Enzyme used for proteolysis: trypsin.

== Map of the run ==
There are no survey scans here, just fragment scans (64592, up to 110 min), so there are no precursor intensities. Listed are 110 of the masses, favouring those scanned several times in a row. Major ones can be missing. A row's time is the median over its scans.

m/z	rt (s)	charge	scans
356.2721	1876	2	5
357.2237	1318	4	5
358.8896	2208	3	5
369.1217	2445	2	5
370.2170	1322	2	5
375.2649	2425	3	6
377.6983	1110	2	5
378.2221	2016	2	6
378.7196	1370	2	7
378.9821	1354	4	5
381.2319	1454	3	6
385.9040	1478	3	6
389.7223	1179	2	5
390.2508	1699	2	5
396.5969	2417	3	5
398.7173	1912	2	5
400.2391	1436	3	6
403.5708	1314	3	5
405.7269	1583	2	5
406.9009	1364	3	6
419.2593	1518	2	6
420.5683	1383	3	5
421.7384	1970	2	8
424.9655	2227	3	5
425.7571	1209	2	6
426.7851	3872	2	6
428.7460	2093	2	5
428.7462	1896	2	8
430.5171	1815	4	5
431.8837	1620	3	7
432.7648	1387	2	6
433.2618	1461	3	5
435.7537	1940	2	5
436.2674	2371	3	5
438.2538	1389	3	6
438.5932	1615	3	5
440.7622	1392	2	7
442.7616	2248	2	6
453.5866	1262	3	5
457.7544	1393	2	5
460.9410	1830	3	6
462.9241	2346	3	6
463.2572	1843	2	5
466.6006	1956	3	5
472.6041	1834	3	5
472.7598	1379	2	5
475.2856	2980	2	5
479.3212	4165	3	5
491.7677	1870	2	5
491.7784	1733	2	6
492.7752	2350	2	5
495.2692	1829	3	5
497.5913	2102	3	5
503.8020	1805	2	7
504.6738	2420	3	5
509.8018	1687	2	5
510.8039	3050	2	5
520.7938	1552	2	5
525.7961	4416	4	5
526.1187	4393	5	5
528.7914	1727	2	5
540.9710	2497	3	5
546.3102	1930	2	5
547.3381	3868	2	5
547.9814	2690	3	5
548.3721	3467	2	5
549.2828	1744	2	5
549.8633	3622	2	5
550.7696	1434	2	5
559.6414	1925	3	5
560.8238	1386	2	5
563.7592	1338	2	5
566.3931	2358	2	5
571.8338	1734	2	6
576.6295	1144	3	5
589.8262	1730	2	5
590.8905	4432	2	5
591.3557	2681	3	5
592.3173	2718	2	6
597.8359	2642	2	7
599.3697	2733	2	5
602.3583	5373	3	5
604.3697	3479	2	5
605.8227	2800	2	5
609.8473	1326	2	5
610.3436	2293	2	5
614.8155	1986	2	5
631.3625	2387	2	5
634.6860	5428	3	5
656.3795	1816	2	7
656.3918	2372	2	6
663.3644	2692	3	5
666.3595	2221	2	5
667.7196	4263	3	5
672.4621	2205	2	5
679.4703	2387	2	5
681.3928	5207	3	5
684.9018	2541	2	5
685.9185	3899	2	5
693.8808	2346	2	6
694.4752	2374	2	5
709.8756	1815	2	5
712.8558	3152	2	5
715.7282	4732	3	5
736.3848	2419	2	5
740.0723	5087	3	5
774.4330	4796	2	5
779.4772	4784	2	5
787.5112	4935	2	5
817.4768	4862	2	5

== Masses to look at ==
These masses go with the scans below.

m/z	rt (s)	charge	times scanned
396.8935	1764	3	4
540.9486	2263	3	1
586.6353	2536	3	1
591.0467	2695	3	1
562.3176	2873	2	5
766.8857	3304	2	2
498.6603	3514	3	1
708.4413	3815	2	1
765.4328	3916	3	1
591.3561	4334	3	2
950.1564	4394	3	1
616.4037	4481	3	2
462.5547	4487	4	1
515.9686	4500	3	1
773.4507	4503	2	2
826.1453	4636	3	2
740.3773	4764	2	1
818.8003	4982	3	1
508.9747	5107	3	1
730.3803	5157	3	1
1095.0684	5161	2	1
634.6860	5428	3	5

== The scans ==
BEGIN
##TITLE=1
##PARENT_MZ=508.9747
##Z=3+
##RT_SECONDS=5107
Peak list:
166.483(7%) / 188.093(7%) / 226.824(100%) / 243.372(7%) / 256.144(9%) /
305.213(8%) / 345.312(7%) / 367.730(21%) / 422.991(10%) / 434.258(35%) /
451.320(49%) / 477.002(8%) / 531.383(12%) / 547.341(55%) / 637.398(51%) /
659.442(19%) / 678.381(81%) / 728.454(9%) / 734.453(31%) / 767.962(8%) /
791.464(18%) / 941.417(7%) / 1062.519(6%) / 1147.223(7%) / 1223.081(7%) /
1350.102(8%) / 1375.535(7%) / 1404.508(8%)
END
Best hit: (tmtpro)-EIMLPWK(tmtpro) (99%)
Labelled peaks:
  305.213 tag ion
  367.730 y3++
  434.258 b1
  451.320 y1
  547.341 b2
  637.398 y2
  678.381 b3
  734.453 y3
  791.464 b4

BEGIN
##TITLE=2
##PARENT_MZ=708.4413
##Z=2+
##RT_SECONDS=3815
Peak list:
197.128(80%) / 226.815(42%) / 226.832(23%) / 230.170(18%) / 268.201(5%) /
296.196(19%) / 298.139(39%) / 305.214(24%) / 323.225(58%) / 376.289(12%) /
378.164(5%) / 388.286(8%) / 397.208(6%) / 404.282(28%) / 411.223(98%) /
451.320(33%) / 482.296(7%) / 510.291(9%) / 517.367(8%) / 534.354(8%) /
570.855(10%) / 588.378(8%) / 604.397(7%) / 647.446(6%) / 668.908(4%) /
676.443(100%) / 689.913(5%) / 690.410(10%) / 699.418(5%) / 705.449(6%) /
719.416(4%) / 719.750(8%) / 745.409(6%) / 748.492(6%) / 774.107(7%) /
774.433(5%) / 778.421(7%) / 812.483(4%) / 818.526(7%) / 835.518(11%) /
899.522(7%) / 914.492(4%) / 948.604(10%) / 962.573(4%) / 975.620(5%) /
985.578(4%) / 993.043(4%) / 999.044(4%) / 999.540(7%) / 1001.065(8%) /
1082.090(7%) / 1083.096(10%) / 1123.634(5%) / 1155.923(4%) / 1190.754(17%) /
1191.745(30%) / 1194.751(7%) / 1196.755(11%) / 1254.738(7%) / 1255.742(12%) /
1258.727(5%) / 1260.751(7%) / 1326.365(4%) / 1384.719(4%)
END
Best hit: (tmtpro)-VISTLM(ox)K(tmtpro) (90%)
Labelled peaks:
  305.214 tag ion
  376.289 a1
  404.282 b1
  451.320 y1
  517.367 b2
  534.354 y2-CH4SO
  604.397 b3
  676.443 precursor-CH4SO++
  705.449 b4
  748.492 y4-CH4SO
  812.483 y4
  818.526 b5
  835.518 y5-CH4SO
  899.522 y5
  948.604 y6-CH4SO

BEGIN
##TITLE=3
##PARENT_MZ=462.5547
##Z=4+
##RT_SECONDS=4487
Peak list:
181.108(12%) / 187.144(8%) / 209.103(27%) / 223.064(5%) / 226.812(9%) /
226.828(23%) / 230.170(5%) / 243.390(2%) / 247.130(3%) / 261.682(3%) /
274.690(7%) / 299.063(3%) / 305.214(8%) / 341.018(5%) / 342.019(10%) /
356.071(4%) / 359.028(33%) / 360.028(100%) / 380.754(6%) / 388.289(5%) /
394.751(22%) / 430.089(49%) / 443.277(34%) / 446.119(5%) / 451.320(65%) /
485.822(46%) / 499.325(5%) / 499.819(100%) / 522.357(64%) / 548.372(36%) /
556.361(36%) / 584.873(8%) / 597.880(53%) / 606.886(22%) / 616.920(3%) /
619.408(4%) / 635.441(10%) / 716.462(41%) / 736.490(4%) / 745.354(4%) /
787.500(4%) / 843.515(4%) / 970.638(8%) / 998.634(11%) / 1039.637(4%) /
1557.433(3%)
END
Best hit: (tmtpro)-RVVEPLITLAK(tmtpro) (99%)
Labelled peaks:
  261.682 y2++
  305.214 tag ion
  394.751 b4++
  443.277 b5++
  451.320 y1
  499.819 b6++
  522.357 y2
  556.361 b7++
  597.880 b8-H2O++
  606.886 b8++
  635.441 y3
  736.490 y4
  970.638 a6
  998.634 b6

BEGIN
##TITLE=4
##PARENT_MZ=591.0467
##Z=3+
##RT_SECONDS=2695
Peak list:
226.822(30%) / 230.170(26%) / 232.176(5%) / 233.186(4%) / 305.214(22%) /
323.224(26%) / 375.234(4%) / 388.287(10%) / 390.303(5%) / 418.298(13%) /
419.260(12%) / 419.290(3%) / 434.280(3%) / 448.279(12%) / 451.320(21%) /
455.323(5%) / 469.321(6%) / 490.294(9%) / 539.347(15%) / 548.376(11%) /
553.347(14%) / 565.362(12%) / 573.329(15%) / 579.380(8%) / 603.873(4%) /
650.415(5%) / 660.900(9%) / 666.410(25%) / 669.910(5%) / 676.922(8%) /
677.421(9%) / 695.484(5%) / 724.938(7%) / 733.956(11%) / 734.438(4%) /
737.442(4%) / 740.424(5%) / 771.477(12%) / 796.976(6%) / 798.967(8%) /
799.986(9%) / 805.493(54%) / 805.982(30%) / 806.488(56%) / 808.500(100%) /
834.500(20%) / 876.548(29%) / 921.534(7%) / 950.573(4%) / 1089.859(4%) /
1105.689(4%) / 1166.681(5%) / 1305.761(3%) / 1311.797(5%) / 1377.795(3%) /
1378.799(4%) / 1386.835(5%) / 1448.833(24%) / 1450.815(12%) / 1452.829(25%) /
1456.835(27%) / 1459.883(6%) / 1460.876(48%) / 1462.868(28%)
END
Best hit: (tmtpro)-IK(tmtpro)SPSAQK(tmtpro) (90%)
Labelled peaks:
  305.214 tag ion
  390.303 a1
  418.298 b1
  451.320 y1
  469.321 b3++
  579.380 y2
  650.415 y3
  677.421 y7++
  737.442 y4
  834.500 y5
  921.534 y6

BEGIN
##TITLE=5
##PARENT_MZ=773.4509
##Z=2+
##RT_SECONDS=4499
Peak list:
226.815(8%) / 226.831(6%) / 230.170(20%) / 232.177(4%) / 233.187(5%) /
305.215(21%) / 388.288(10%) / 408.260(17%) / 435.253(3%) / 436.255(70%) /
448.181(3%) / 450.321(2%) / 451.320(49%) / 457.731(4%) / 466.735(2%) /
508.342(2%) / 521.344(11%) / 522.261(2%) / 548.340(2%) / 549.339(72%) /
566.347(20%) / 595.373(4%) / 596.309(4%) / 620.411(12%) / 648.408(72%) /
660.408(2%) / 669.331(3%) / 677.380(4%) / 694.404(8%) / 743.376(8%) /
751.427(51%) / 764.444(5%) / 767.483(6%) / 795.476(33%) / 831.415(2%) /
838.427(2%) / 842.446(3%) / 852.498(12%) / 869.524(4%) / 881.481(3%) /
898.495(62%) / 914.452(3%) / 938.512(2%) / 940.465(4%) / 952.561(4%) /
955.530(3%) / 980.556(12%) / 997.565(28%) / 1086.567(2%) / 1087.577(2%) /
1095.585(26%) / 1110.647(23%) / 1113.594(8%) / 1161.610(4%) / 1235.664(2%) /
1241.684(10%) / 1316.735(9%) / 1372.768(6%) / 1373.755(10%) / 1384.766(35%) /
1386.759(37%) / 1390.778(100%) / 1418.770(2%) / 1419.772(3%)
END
Best hit: (tmtpro)-MLVFGQDK(tmtpro) (99%)
Labelled peaks:
  305.215 tag ion
  408.260 a1
  436.255 b1
  448.181 FGQD internal
  451.320 y1
  521.344 a2
  548.340 y2-H2O
  549.339 b2
  566.347 y2
  620.411 a3
  648.408 b3
  677.380 y3-NH3
  694.404 y3
  751.427 y4
  764.444 precursor-H2O++
  767.483 a4
  795.476 b4
  852.498 b5
  898.495 y5
  952.561 a6
  980.556 b6
  997.565 y6
  1095.585 b7
  1110.647 y7
Likely also present: (tmtpro)-GEGPEGTYALVDEVSGK(tmtpro) (3+), giving y2 508.342, y3 595.373, b6 831.415, y6 938.512, y10 1384.766

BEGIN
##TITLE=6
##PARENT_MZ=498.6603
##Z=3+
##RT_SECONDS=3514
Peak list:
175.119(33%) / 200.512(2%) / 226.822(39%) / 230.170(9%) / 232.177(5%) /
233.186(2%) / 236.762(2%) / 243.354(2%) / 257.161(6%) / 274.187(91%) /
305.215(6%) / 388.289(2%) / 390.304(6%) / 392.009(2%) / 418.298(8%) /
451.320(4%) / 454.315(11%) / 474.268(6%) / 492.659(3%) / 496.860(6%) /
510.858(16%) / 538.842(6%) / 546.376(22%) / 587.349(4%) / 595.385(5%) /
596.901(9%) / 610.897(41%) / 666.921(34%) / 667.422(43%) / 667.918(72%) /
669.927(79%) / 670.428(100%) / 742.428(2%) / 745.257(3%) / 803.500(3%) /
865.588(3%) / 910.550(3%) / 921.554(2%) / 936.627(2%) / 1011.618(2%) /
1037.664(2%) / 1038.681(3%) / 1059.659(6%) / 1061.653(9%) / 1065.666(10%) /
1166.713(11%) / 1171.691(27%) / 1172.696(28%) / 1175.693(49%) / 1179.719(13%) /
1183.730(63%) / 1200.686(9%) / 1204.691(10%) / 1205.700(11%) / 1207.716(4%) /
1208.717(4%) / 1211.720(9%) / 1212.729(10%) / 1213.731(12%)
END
Best hit: (tmtpro)-LK(tmtpro)GLAEVR (99%)
Labelled peaks:
  175.119 y1
  257.161 y2-NH3
  274.187 y2
  305.215 tag ion
  390.304 a1
  418.298 b1
  454.315 b3++
  474.268 y4
  492.659 precursor-H2O+++
  510.858 b4++
  538.842 y7++
  546.376 b5++
  587.349 y5
  610.897 b6++

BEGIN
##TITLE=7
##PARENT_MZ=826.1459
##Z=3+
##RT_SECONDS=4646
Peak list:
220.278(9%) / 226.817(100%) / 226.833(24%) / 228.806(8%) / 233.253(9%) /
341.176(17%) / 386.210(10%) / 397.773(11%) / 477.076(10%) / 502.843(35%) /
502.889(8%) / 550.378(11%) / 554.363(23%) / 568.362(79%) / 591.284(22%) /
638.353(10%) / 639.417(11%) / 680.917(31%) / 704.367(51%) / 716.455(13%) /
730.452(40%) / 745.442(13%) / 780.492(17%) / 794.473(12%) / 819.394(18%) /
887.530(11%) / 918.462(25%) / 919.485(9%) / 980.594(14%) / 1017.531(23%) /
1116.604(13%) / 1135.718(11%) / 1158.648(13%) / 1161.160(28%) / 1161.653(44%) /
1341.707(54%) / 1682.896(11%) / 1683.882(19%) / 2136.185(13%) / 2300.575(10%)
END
Best hit: (tmtpro)-GK(tmtpro)PLMPQVVVDLGSGGTGR (99%)
Labelled peaks:
  397.773 b2++
  502.843 b4++
  568.362 b5++
  591.284 y7
  638.353 PQVVVD internal
  680.917 b7++
  704.367 y8
  730.452 b8++
  819.394 y9
  918.462 y10
  1017.531 y11
  1116.604 y12
  1135.718 b5
  1341.707 y14
  1682.896 y17

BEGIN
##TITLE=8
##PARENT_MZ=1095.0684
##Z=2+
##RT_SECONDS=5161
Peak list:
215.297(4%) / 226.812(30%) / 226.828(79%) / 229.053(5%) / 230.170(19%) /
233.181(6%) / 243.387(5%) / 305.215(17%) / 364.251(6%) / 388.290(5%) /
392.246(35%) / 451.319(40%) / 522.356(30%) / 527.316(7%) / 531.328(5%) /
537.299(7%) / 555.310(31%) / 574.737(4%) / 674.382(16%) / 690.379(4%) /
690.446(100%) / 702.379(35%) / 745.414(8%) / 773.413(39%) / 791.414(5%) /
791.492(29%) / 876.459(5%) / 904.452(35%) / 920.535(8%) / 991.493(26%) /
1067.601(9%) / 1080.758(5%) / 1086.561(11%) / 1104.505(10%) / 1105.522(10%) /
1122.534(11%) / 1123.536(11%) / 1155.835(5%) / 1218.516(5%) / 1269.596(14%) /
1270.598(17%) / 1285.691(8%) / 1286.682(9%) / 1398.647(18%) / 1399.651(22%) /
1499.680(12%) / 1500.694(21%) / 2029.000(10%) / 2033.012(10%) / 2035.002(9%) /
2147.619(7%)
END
Best hit: (tmtpro)-SYFAMSMFETPAAK(tmtpro) (99%)
Labelled peaks:
  305.215 tag ion
  364.251 a1
  392.246 b1
  451.319 y1
  522.356 y2
  527.316 a2
  537.299 b2-H2O
  555.310 b2
  674.382 a3
  690.446 y4
  702.379 b3
  773.413 b4
  791.492 y5
  876.459 a5
  904.452 b5
  920.535 y6
  991.493 b6
  1067.601 y7
  1086.561 precursor-NH3++
  1104.505 b7-H2O
  1122.534 b7
  1123.536 b7 iso1
  1269.596 b8
  1270.598 b8 iso1
  1285.691 y9
  1398.647 b9
  1399.651 b9 iso1
  1499.680 b10
  1500.694 b10 iso1

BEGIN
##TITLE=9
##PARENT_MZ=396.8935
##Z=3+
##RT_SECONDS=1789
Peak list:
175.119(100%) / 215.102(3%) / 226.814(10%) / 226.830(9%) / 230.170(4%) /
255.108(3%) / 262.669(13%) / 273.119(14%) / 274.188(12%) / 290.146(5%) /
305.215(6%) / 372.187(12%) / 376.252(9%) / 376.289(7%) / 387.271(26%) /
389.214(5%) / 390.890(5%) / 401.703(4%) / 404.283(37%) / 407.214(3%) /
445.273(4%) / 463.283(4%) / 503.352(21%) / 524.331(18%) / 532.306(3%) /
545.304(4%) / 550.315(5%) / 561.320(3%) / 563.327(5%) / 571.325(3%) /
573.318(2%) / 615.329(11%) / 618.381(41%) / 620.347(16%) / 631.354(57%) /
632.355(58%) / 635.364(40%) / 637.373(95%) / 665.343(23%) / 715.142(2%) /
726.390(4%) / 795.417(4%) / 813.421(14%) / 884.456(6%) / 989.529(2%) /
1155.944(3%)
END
Best hit: (tmtpro)-ASSDHLVR (99%)
Labelled peaks:
  175.119 y1
  262.669 y4++
  274.188 y2
  305.215 tag ion
  376.252 b1
  387.271 y3
  390.890 precursor-H2O+++
  401.703 b5++
  407.214 y7++
  445.273 b2-H2O
  463.283 b2
  524.331 y4
  532.306 b3-H2O
  550.315 b3
  665.343 b4
  726.390 y6
  795.417 y7-H2O
  813.421 y7

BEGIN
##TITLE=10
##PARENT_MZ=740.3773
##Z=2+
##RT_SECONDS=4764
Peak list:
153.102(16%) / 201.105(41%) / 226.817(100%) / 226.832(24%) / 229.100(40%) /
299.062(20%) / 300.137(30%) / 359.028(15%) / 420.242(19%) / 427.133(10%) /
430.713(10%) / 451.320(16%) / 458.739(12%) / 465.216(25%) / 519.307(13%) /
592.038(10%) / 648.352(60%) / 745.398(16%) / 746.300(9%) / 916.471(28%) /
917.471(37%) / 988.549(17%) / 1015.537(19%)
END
Best hit: (tmtpro)-DVEPNGVPMAF (99%)
Labelled peaks:
  300.137 PMA internal
  420.242 b1
  465.216 y4
  519.307 b2
  648.352 b3
  745.398 b4
  916.471 b6
  1015.537 b7

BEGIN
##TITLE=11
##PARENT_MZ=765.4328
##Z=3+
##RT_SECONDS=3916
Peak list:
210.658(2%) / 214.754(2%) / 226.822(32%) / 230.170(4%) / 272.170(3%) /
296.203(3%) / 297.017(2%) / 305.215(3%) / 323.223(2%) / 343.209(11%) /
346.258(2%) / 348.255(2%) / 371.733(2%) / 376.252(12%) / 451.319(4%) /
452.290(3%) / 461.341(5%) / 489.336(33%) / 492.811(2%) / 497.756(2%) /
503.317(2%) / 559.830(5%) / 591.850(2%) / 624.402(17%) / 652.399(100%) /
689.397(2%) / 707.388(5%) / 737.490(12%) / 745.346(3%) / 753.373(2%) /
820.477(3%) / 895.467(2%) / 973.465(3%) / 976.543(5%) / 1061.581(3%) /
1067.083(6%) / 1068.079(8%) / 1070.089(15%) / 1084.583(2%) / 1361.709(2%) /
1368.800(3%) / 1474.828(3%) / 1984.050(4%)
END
Best hit: (tmtpro)-TTAEIIQDEVK(tmtpro)DAPR (90%)
Labelled peaks:
  272.170 y2
  305.215 tag ion
  343.209 y3
  559.830 y7++
  707.388 b4
  820.477 b5
  976.543 b12++
  1361.709 y9
  1474.828 y10

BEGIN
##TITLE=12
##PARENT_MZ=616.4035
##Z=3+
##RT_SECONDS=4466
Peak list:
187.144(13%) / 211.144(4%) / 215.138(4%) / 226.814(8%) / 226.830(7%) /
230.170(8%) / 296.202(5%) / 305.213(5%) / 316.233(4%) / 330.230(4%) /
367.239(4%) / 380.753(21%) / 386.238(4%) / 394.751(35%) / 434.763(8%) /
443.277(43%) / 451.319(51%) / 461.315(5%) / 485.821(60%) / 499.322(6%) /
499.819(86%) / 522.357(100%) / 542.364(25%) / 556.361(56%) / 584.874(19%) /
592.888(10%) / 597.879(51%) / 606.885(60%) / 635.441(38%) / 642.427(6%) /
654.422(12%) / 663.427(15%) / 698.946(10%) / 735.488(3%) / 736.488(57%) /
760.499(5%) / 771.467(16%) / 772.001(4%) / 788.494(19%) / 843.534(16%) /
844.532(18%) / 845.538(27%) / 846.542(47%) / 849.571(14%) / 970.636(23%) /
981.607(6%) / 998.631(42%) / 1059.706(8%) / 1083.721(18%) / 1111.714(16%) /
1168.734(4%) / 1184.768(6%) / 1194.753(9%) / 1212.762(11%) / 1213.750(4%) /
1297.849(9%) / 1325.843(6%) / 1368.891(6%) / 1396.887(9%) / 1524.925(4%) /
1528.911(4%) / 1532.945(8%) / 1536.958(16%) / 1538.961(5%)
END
Same neutral mass as scan 3, in a different charge state and at about the same time. The peaks in common include that scan's b6, b6++, b7++, b8++, y1, y2, y3 and y4.
Best hit: (tmtpro)-RVVEPLITLAK(tmtpro) (99%)
Labelled peaks:
  187.144 IT-CO internal
  211.144 PL internal
  215.138 IT internal
  305.213 tag ion
  330.230 b3++
  386.238 b4-NH3++
  394.751 b4++
  434.763 b5-NH3++
  443.277 b5++
  451.319 y1
  461.315 b1
  499.819 b6++
  522.357 y2
  556.361 b7++
  597.879 b8-H2O++
  606.885 b8++
  635.441 y3
  642.427 b3-NH3
  654.422 b9-H2O++
  663.427 b9++
  698.946 b10++
  736.488 y4
  760.499 a4
  771.467 b4-NH3
  788.494 b4
  849.571 y5
  970.636 a6
  981.607 b6-NH3
  998.631 b6
  1059.706 y7
  1083.721 a7
  1111.714 b7
  1184.768 a8
  1194.753 b8-H2O
  1212.762 b8
  1297.849 a9
  1325.843 b9
  1368.891 a10
  1396.887 b10

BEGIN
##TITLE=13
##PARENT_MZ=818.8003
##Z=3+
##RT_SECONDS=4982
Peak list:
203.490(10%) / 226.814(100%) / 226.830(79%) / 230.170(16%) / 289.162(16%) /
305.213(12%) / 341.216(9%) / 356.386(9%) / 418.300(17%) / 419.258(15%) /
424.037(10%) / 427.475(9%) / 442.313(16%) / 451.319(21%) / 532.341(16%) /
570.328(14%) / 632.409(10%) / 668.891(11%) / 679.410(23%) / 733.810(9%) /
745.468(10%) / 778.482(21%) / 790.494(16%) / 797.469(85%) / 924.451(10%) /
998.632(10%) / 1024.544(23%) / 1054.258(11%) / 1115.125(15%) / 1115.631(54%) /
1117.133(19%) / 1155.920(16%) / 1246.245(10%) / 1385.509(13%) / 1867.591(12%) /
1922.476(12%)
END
Best hit: (tmtpro)-NLFVMDLTM(ox)ADK(tmtpro)K(tmtpro) (98%)
Labelled peaks:
  305.213 tag ion
  419.258 b1
  442.313 y2++
  451.319 y1
  532.341 b2
  679.410 b3
  778.482 b4
  797.469 precursor-CH4SO+++
  1024.544 b6

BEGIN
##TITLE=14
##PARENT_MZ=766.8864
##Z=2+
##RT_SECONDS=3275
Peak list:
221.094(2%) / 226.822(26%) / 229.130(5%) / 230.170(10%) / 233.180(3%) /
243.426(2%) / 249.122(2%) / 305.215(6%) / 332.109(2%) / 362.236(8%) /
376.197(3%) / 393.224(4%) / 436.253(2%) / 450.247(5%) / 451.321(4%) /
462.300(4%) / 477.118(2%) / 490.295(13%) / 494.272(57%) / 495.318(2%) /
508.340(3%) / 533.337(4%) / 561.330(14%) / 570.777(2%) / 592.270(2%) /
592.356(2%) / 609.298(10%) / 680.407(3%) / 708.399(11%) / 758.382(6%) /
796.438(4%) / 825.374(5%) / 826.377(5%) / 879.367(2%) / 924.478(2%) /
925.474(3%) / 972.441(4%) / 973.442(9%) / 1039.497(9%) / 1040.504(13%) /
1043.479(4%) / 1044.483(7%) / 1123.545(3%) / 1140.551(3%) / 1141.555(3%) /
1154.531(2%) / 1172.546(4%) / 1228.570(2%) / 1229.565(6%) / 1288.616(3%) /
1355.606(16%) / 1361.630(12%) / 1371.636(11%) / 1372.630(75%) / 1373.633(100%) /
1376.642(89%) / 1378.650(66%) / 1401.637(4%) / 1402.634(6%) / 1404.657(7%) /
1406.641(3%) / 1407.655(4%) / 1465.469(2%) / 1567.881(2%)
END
Best hit: (tmtpro)-GQAFSEDTFAR (99%)
Labelled peaks:
  229.130 y2-NH3
  305.215 tag ion
  332.109 SED internal
  362.236 b1
  376.197 y3-NH3
  393.224 y3
  462.300 a2
  490.295 b2
  494.272 y4
  533.337 a3
  561.330 b3
  592.270 y5-NH3
  609.298 y5
  680.407 a4
  708.399 b4
  825.374 y7
  826.377 y7 iso1
  924.478 b6
  972.441 y8
  1039.497 b7
  1043.479 y9
  1140.551 b8
  1141.555 b8 iso1

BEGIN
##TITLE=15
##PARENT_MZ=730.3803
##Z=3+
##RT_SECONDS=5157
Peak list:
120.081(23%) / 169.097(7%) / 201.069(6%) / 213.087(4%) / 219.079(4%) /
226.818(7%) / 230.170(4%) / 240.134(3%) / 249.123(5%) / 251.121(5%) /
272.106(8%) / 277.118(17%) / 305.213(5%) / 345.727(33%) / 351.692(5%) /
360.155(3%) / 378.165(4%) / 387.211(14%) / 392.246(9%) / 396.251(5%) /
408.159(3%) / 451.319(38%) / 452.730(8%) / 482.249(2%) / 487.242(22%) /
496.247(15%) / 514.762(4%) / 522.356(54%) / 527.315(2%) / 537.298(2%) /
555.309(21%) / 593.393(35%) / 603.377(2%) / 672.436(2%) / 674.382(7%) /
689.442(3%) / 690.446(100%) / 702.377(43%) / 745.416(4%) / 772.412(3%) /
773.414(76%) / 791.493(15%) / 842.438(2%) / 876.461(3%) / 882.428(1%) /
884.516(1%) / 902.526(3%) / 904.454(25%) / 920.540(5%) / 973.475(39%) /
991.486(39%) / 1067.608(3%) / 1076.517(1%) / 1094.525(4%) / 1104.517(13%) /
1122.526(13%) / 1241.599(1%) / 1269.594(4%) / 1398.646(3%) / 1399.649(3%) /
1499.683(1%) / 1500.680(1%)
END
The same neutral mass as scan 8, in a different charge state and at about the same time. Shared peaks include scan 8's b9, b10, y1, y2, y4, y5, y6 and y7.
Best hit: (tmtpro)-SYFAMSMFETPAAK(tmtpro) (99%)
Labelled peaks:
  120.081 immonium F
  169.097 PA internal
  201.069 MS-H2O internal
  219.079 MS internal
  240.134 PAA internal
  249.123 FE-CO internal
  277.118 FE internal
  305.213 tag ion
  345.727 y4++
  360.155 FET-H2O internal
  378.165 FET internal
  392.246 b1
  396.251 y5++
  408.159 MFE internal
  451.319 y1
  522.356 y2
  527.315 a2
  537.298 b2-H2O
  555.309 b2
  593.393 y3
  672.436 y4-H2O
  674.382 a3
  690.446 y4
  702.377 b3
  745.416 a4
  773.414 b4
  791.493 y5
  876.461 a5
  902.526 y6-H2O
  904.454 b5
  920.540 y6
  973.475 b6-H2O
  991.486 b6
  1067.608 y7
  1094.525 a7
  1104.517 b7-H2O
  1122.526 b7
  1241.599 a8
  1269.594 b8
  1398.646 b9
  1399.649 b9 iso1
  1499.683 b10
  1500.680 b10 iso1

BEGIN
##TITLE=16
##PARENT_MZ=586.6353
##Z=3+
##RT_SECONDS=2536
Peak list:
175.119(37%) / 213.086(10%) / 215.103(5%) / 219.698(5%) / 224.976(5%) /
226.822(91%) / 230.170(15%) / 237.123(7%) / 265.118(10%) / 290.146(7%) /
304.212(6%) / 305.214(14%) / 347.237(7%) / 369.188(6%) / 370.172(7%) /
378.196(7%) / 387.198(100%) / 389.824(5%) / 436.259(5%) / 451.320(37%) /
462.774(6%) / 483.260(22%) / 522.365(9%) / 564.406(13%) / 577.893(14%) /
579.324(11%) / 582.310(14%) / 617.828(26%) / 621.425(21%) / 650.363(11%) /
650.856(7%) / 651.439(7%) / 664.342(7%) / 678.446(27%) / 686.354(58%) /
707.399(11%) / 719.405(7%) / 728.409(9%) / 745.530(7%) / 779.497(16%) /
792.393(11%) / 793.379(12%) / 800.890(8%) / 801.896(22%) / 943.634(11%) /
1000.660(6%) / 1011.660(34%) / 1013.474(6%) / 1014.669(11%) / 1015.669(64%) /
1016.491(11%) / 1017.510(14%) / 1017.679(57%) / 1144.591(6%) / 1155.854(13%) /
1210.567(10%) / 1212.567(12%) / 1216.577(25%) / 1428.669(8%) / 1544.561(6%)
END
Best hit: (tmtpro)-MNNEPLRPDPDR (99%)
Labelled peaks:
  175.119 y1
  290.146 y2
  305.214 tag ion
  369.188 y3-H2O
  370.172 y3-NH3
  378.196 y6++
  387.198 y3
  436.259 b1
  483.260 y8++
  579.324 PLRPD internal
  664.342 b3
  686.354 b9++
  792.393 b11++
  793.379 b4

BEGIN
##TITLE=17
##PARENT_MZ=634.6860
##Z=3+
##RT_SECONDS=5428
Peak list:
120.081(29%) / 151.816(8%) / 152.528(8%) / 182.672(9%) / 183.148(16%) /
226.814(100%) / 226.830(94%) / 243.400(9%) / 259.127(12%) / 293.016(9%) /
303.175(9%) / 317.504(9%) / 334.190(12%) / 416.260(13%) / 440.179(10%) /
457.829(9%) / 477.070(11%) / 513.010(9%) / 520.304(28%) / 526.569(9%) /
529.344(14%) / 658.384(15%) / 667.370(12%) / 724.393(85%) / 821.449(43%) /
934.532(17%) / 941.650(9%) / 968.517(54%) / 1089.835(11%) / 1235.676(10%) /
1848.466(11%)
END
Best hit: (tmtpro)-NTFGPIFYELIQR (99%)
Labelled peaks:
  120.081 immonium F
  303.175 y2
  416.260 y3
  440.179 FYE internal
  520.304 b2
  529.344 y4
  658.384 y5
  667.370 b3
  724.393 b4
  821.449 b5
  934.532 b6
  968.517 y7
  1235.676 y10

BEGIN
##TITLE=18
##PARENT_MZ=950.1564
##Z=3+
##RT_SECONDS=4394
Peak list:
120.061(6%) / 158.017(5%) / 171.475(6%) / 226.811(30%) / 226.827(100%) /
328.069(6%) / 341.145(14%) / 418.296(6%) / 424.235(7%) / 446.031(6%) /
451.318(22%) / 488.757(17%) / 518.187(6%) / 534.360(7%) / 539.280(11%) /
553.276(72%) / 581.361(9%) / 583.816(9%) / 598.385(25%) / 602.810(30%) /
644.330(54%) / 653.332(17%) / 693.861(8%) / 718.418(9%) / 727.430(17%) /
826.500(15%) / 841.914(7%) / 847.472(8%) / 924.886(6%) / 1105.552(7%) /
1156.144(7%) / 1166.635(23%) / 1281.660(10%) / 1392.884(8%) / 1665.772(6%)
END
Best hit: (tmtpro)-LYHEEEVTVYDPQDVEFK(tmtpro) (99%)
Labelled peaks:
  341.145 DPQ internal
  418.296 b1
  424.235 b4++
  451.318 y1
  488.757 b5++
  553.276 b6++
  581.361 b2
  583.816 y7++
  598.385 y2
  602.810 b7++
  644.330 b8-H2O++
  653.332 b8++
  693.861 b9-H2O++
  718.418 b3
  727.430 y3
  826.500 y4
  841.914 b11++
  1105.552 b6
  1166.635 y7
  1281.660 y8

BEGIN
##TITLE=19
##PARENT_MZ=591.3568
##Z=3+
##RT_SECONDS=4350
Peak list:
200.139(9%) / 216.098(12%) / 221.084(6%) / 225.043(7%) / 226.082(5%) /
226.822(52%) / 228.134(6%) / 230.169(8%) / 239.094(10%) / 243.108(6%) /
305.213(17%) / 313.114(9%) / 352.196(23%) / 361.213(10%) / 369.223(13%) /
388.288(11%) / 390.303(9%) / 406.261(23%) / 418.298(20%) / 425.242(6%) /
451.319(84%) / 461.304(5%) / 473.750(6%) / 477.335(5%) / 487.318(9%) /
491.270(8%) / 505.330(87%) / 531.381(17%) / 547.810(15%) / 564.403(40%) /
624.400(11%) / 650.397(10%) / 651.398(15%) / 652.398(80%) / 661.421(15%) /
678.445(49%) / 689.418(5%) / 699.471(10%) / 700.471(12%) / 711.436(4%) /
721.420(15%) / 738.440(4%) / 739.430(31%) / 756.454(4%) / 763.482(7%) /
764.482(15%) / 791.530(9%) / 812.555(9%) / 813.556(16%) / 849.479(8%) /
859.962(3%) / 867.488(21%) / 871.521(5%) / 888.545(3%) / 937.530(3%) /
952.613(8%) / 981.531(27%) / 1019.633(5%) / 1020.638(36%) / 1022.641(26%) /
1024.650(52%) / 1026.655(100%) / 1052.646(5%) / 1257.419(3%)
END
Best hit: (tmtpro)-TVFSQNLNLK(tmtpro) (99%)
Labelled peaks:
  200.139 NL-CO internal
  216.098 SQ internal
  228.134 NL internal
  243.108 QN internal
  305.213 tag ion
  406.261 b1
  451.319 y1
  477.335 a2
  487.318 b2-H2O
  505.330 b2
  564.403 y2
  624.400 a3
  652.398 b3
  661.421 y3-NH3
  678.445 y3
  711.436 a4
  721.420 b4-H2O
  739.430 b4
  791.530 y4
  849.479 b5-H2O
  867.488 b5
  888.545 y5-NH3
  981.531 b6
Likely also present: (tmtpro)-ILPALPPR (2+), giving y3 369.223, b2 531.381, y6 650.397, b4 699.471, y7 763.482, b5 812.555

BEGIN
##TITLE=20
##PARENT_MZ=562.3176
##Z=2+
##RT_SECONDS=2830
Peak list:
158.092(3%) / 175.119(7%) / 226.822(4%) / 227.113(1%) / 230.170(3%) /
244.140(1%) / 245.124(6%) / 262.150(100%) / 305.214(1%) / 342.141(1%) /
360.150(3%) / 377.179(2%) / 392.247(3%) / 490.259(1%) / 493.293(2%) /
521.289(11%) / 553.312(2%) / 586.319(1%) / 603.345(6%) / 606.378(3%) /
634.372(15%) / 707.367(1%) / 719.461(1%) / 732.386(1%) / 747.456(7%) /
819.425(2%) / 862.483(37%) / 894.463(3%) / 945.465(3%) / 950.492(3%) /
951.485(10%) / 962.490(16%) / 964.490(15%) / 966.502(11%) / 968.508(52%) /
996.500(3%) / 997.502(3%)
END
Best hit: (tmtpro)-SELLDSR (99%)
Labelled peaks:
  158.092 y1-NH3
  175.119 y1
  244.140 y2-H2O
  245.124 y2-NH3
  262.150 y2
  305.214 tag ion
  360.150 y3-NH3
  377.179 y3
  392.247 b1
  490.259 y4
  493.293 a2
  521.289 b2
  553.312 precursor-H2O++
  586.319 y5-NH3
  603.345 y5
  606.378 a3
  634.372 b3
  719.461 a4
  732.386 y6
  747.456 b4
  862.483 b5

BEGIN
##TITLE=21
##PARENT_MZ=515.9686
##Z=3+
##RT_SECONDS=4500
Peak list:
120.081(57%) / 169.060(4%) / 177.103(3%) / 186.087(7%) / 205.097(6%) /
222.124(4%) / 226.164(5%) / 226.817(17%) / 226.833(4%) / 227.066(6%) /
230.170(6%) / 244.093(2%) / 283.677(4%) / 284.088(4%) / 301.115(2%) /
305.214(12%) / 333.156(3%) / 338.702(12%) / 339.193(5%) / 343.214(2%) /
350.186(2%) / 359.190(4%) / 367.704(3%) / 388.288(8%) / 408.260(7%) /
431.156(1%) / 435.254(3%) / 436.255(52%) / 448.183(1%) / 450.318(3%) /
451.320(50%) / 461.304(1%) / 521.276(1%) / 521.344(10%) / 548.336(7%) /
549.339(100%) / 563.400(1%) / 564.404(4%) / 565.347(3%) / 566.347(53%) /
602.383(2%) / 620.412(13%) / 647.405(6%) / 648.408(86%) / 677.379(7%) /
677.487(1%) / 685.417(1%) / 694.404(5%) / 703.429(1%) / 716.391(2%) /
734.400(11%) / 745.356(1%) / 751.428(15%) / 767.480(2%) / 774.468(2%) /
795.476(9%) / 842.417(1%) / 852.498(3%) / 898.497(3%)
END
Same neutral mass as scan 5, in a different charge state and at about the same time. Shared peaks include that scan's b3, b4, b5, y1, y2, y3, y4 and y5.
Best hit: (tmtpro)-MLVFGQDK(tmtpro) (99%)
Labelled peaks:
  120.081 immonium F
  177.103 FG-CO internal
  186.087 GQ internal
  205.097 FG internal
  226.164 y1++
  244.093 QD internal
  283.677 y2++
  301.115 GQD internal
  305.214 tag ion
  333.156 FGQ internal
  338.702 y3-H2O++
  339.193 y3-NH3++
  367.704 y4-NH3++
  408.260 a1
  436.255 b1
  448.183 FGQD internal
  451.320 y1
  521.344 a2
  548.336 y2-H2O
  549.339 b2
  566.347 y2
  620.412 a3
  648.408 b3
  677.379 y3-NH3
  694.404 y3
  734.400 y4-NH3
  751.428 y4
  767.480 a4
  795.476 b4
  852.498 b5
  898.497 y5
Likely also present: (tmtpro)-SPLTAPILK(tmtpro) (3+), giving y2 564.404, b3 602.383, y3 677.487, b4 703.429, b5 774.468

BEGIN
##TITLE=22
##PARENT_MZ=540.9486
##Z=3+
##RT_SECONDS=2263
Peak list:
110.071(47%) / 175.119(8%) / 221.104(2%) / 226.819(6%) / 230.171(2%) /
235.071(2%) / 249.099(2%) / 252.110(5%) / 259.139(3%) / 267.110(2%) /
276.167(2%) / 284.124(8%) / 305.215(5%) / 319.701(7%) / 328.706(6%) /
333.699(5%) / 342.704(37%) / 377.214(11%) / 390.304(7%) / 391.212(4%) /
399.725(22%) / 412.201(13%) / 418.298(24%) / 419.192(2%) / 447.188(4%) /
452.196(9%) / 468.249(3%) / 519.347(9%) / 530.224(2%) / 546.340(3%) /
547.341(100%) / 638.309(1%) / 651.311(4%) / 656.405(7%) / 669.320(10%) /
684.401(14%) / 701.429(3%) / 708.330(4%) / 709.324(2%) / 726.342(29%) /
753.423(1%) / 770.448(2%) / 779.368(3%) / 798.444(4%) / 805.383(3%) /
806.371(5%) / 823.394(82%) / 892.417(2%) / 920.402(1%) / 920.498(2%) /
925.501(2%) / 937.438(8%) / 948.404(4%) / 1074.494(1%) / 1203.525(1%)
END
Best hit: (tmtpro)-LEHNPGEYTTR (99%)
Labelled peaks:
  110.071 immonium H
  175.119 y1
  249.099 EH-H2O internal
  252.110 HN internal
  259.139 y2-NH3
  267.110 EH internal
  276.167 y2
  284.124 PGE internal
  305.215 tag ion
  333.699 b3-H2O++
  342.704 b3++
  377.214 y3
  390.304 a1
  391.212 b4-NH3++
  399.725 b4++
  412.201 y7++
  418.298 b1
  447.188 PGEY internal
  468.249 b6-NH3++
  519.347 a2
  547.341 b2
  651.311 y5-H2O
  656.405 a3
  669.320 y5
  684.401 b3
  708.330 y6-H2O
  726.342 y6
  770.448 a4
  798.444 b4
  805.383 y7-H2O
  806.371 y7-NH3
  823.394 y7
  920.402 y8-NH3
  937.438 y8
  1074.494 y9

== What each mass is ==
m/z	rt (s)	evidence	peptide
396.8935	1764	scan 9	(tmtpro)-ASSDHLVR
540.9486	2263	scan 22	(tmtpro)-LEHNPGEYTTR
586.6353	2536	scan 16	(tmtpro)-MNNEPLRPDPDR
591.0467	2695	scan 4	(tmtpro)-IK(tmtpro)SPSAQK(tmtpro)
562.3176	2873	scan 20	(tmtpro)-SELLDSR
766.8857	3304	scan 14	(tmtpro)-GQAFSEDTFAR
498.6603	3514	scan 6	(tmtpro)-LK(tmtpro)GLAEVR
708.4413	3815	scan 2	(tmtpro)-VISTLM(ox)K(tmtpro)
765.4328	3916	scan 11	(tmtpro)-TTAEIIQDEVK(tmtpro)DAPR
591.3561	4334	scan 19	(tmtpro)-TVFSQNLNLK(tmtpro)
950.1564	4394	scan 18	(tmtpro)-LYHEEEVTVYDPQDVEFK(tmtpro)
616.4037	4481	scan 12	(tmtpro)-RVVEPLITLAK(tmtpro)
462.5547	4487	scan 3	(tmtpro)-RVVEPLITLAK(tmtpro)
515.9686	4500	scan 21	(tmtpro)-MLVFGQDK(tmtpro)
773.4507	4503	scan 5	(tmtpro)-MLVFGQDK(tmtpro)
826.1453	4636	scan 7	(tmtpro)-GK(tmtpro)PLMPQVVVDLGSGGTGR
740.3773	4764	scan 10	(tmtpro)-DVEPNGVPMAF
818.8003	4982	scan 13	(tmtpro)-NLFVMDLTM(ox)ADK(tmtpro)K(tmtpro)
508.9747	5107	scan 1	(tmtpro)-EIMLPWK(tmtpro)
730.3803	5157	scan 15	(tmtpro)-SYFAMSMFETPAAK(tmtpro)
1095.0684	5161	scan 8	(tmtpro)-SYFAMSMFETPAAK(tmtpro)
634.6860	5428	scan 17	(tmtpro)-NTFGPIFYELIQR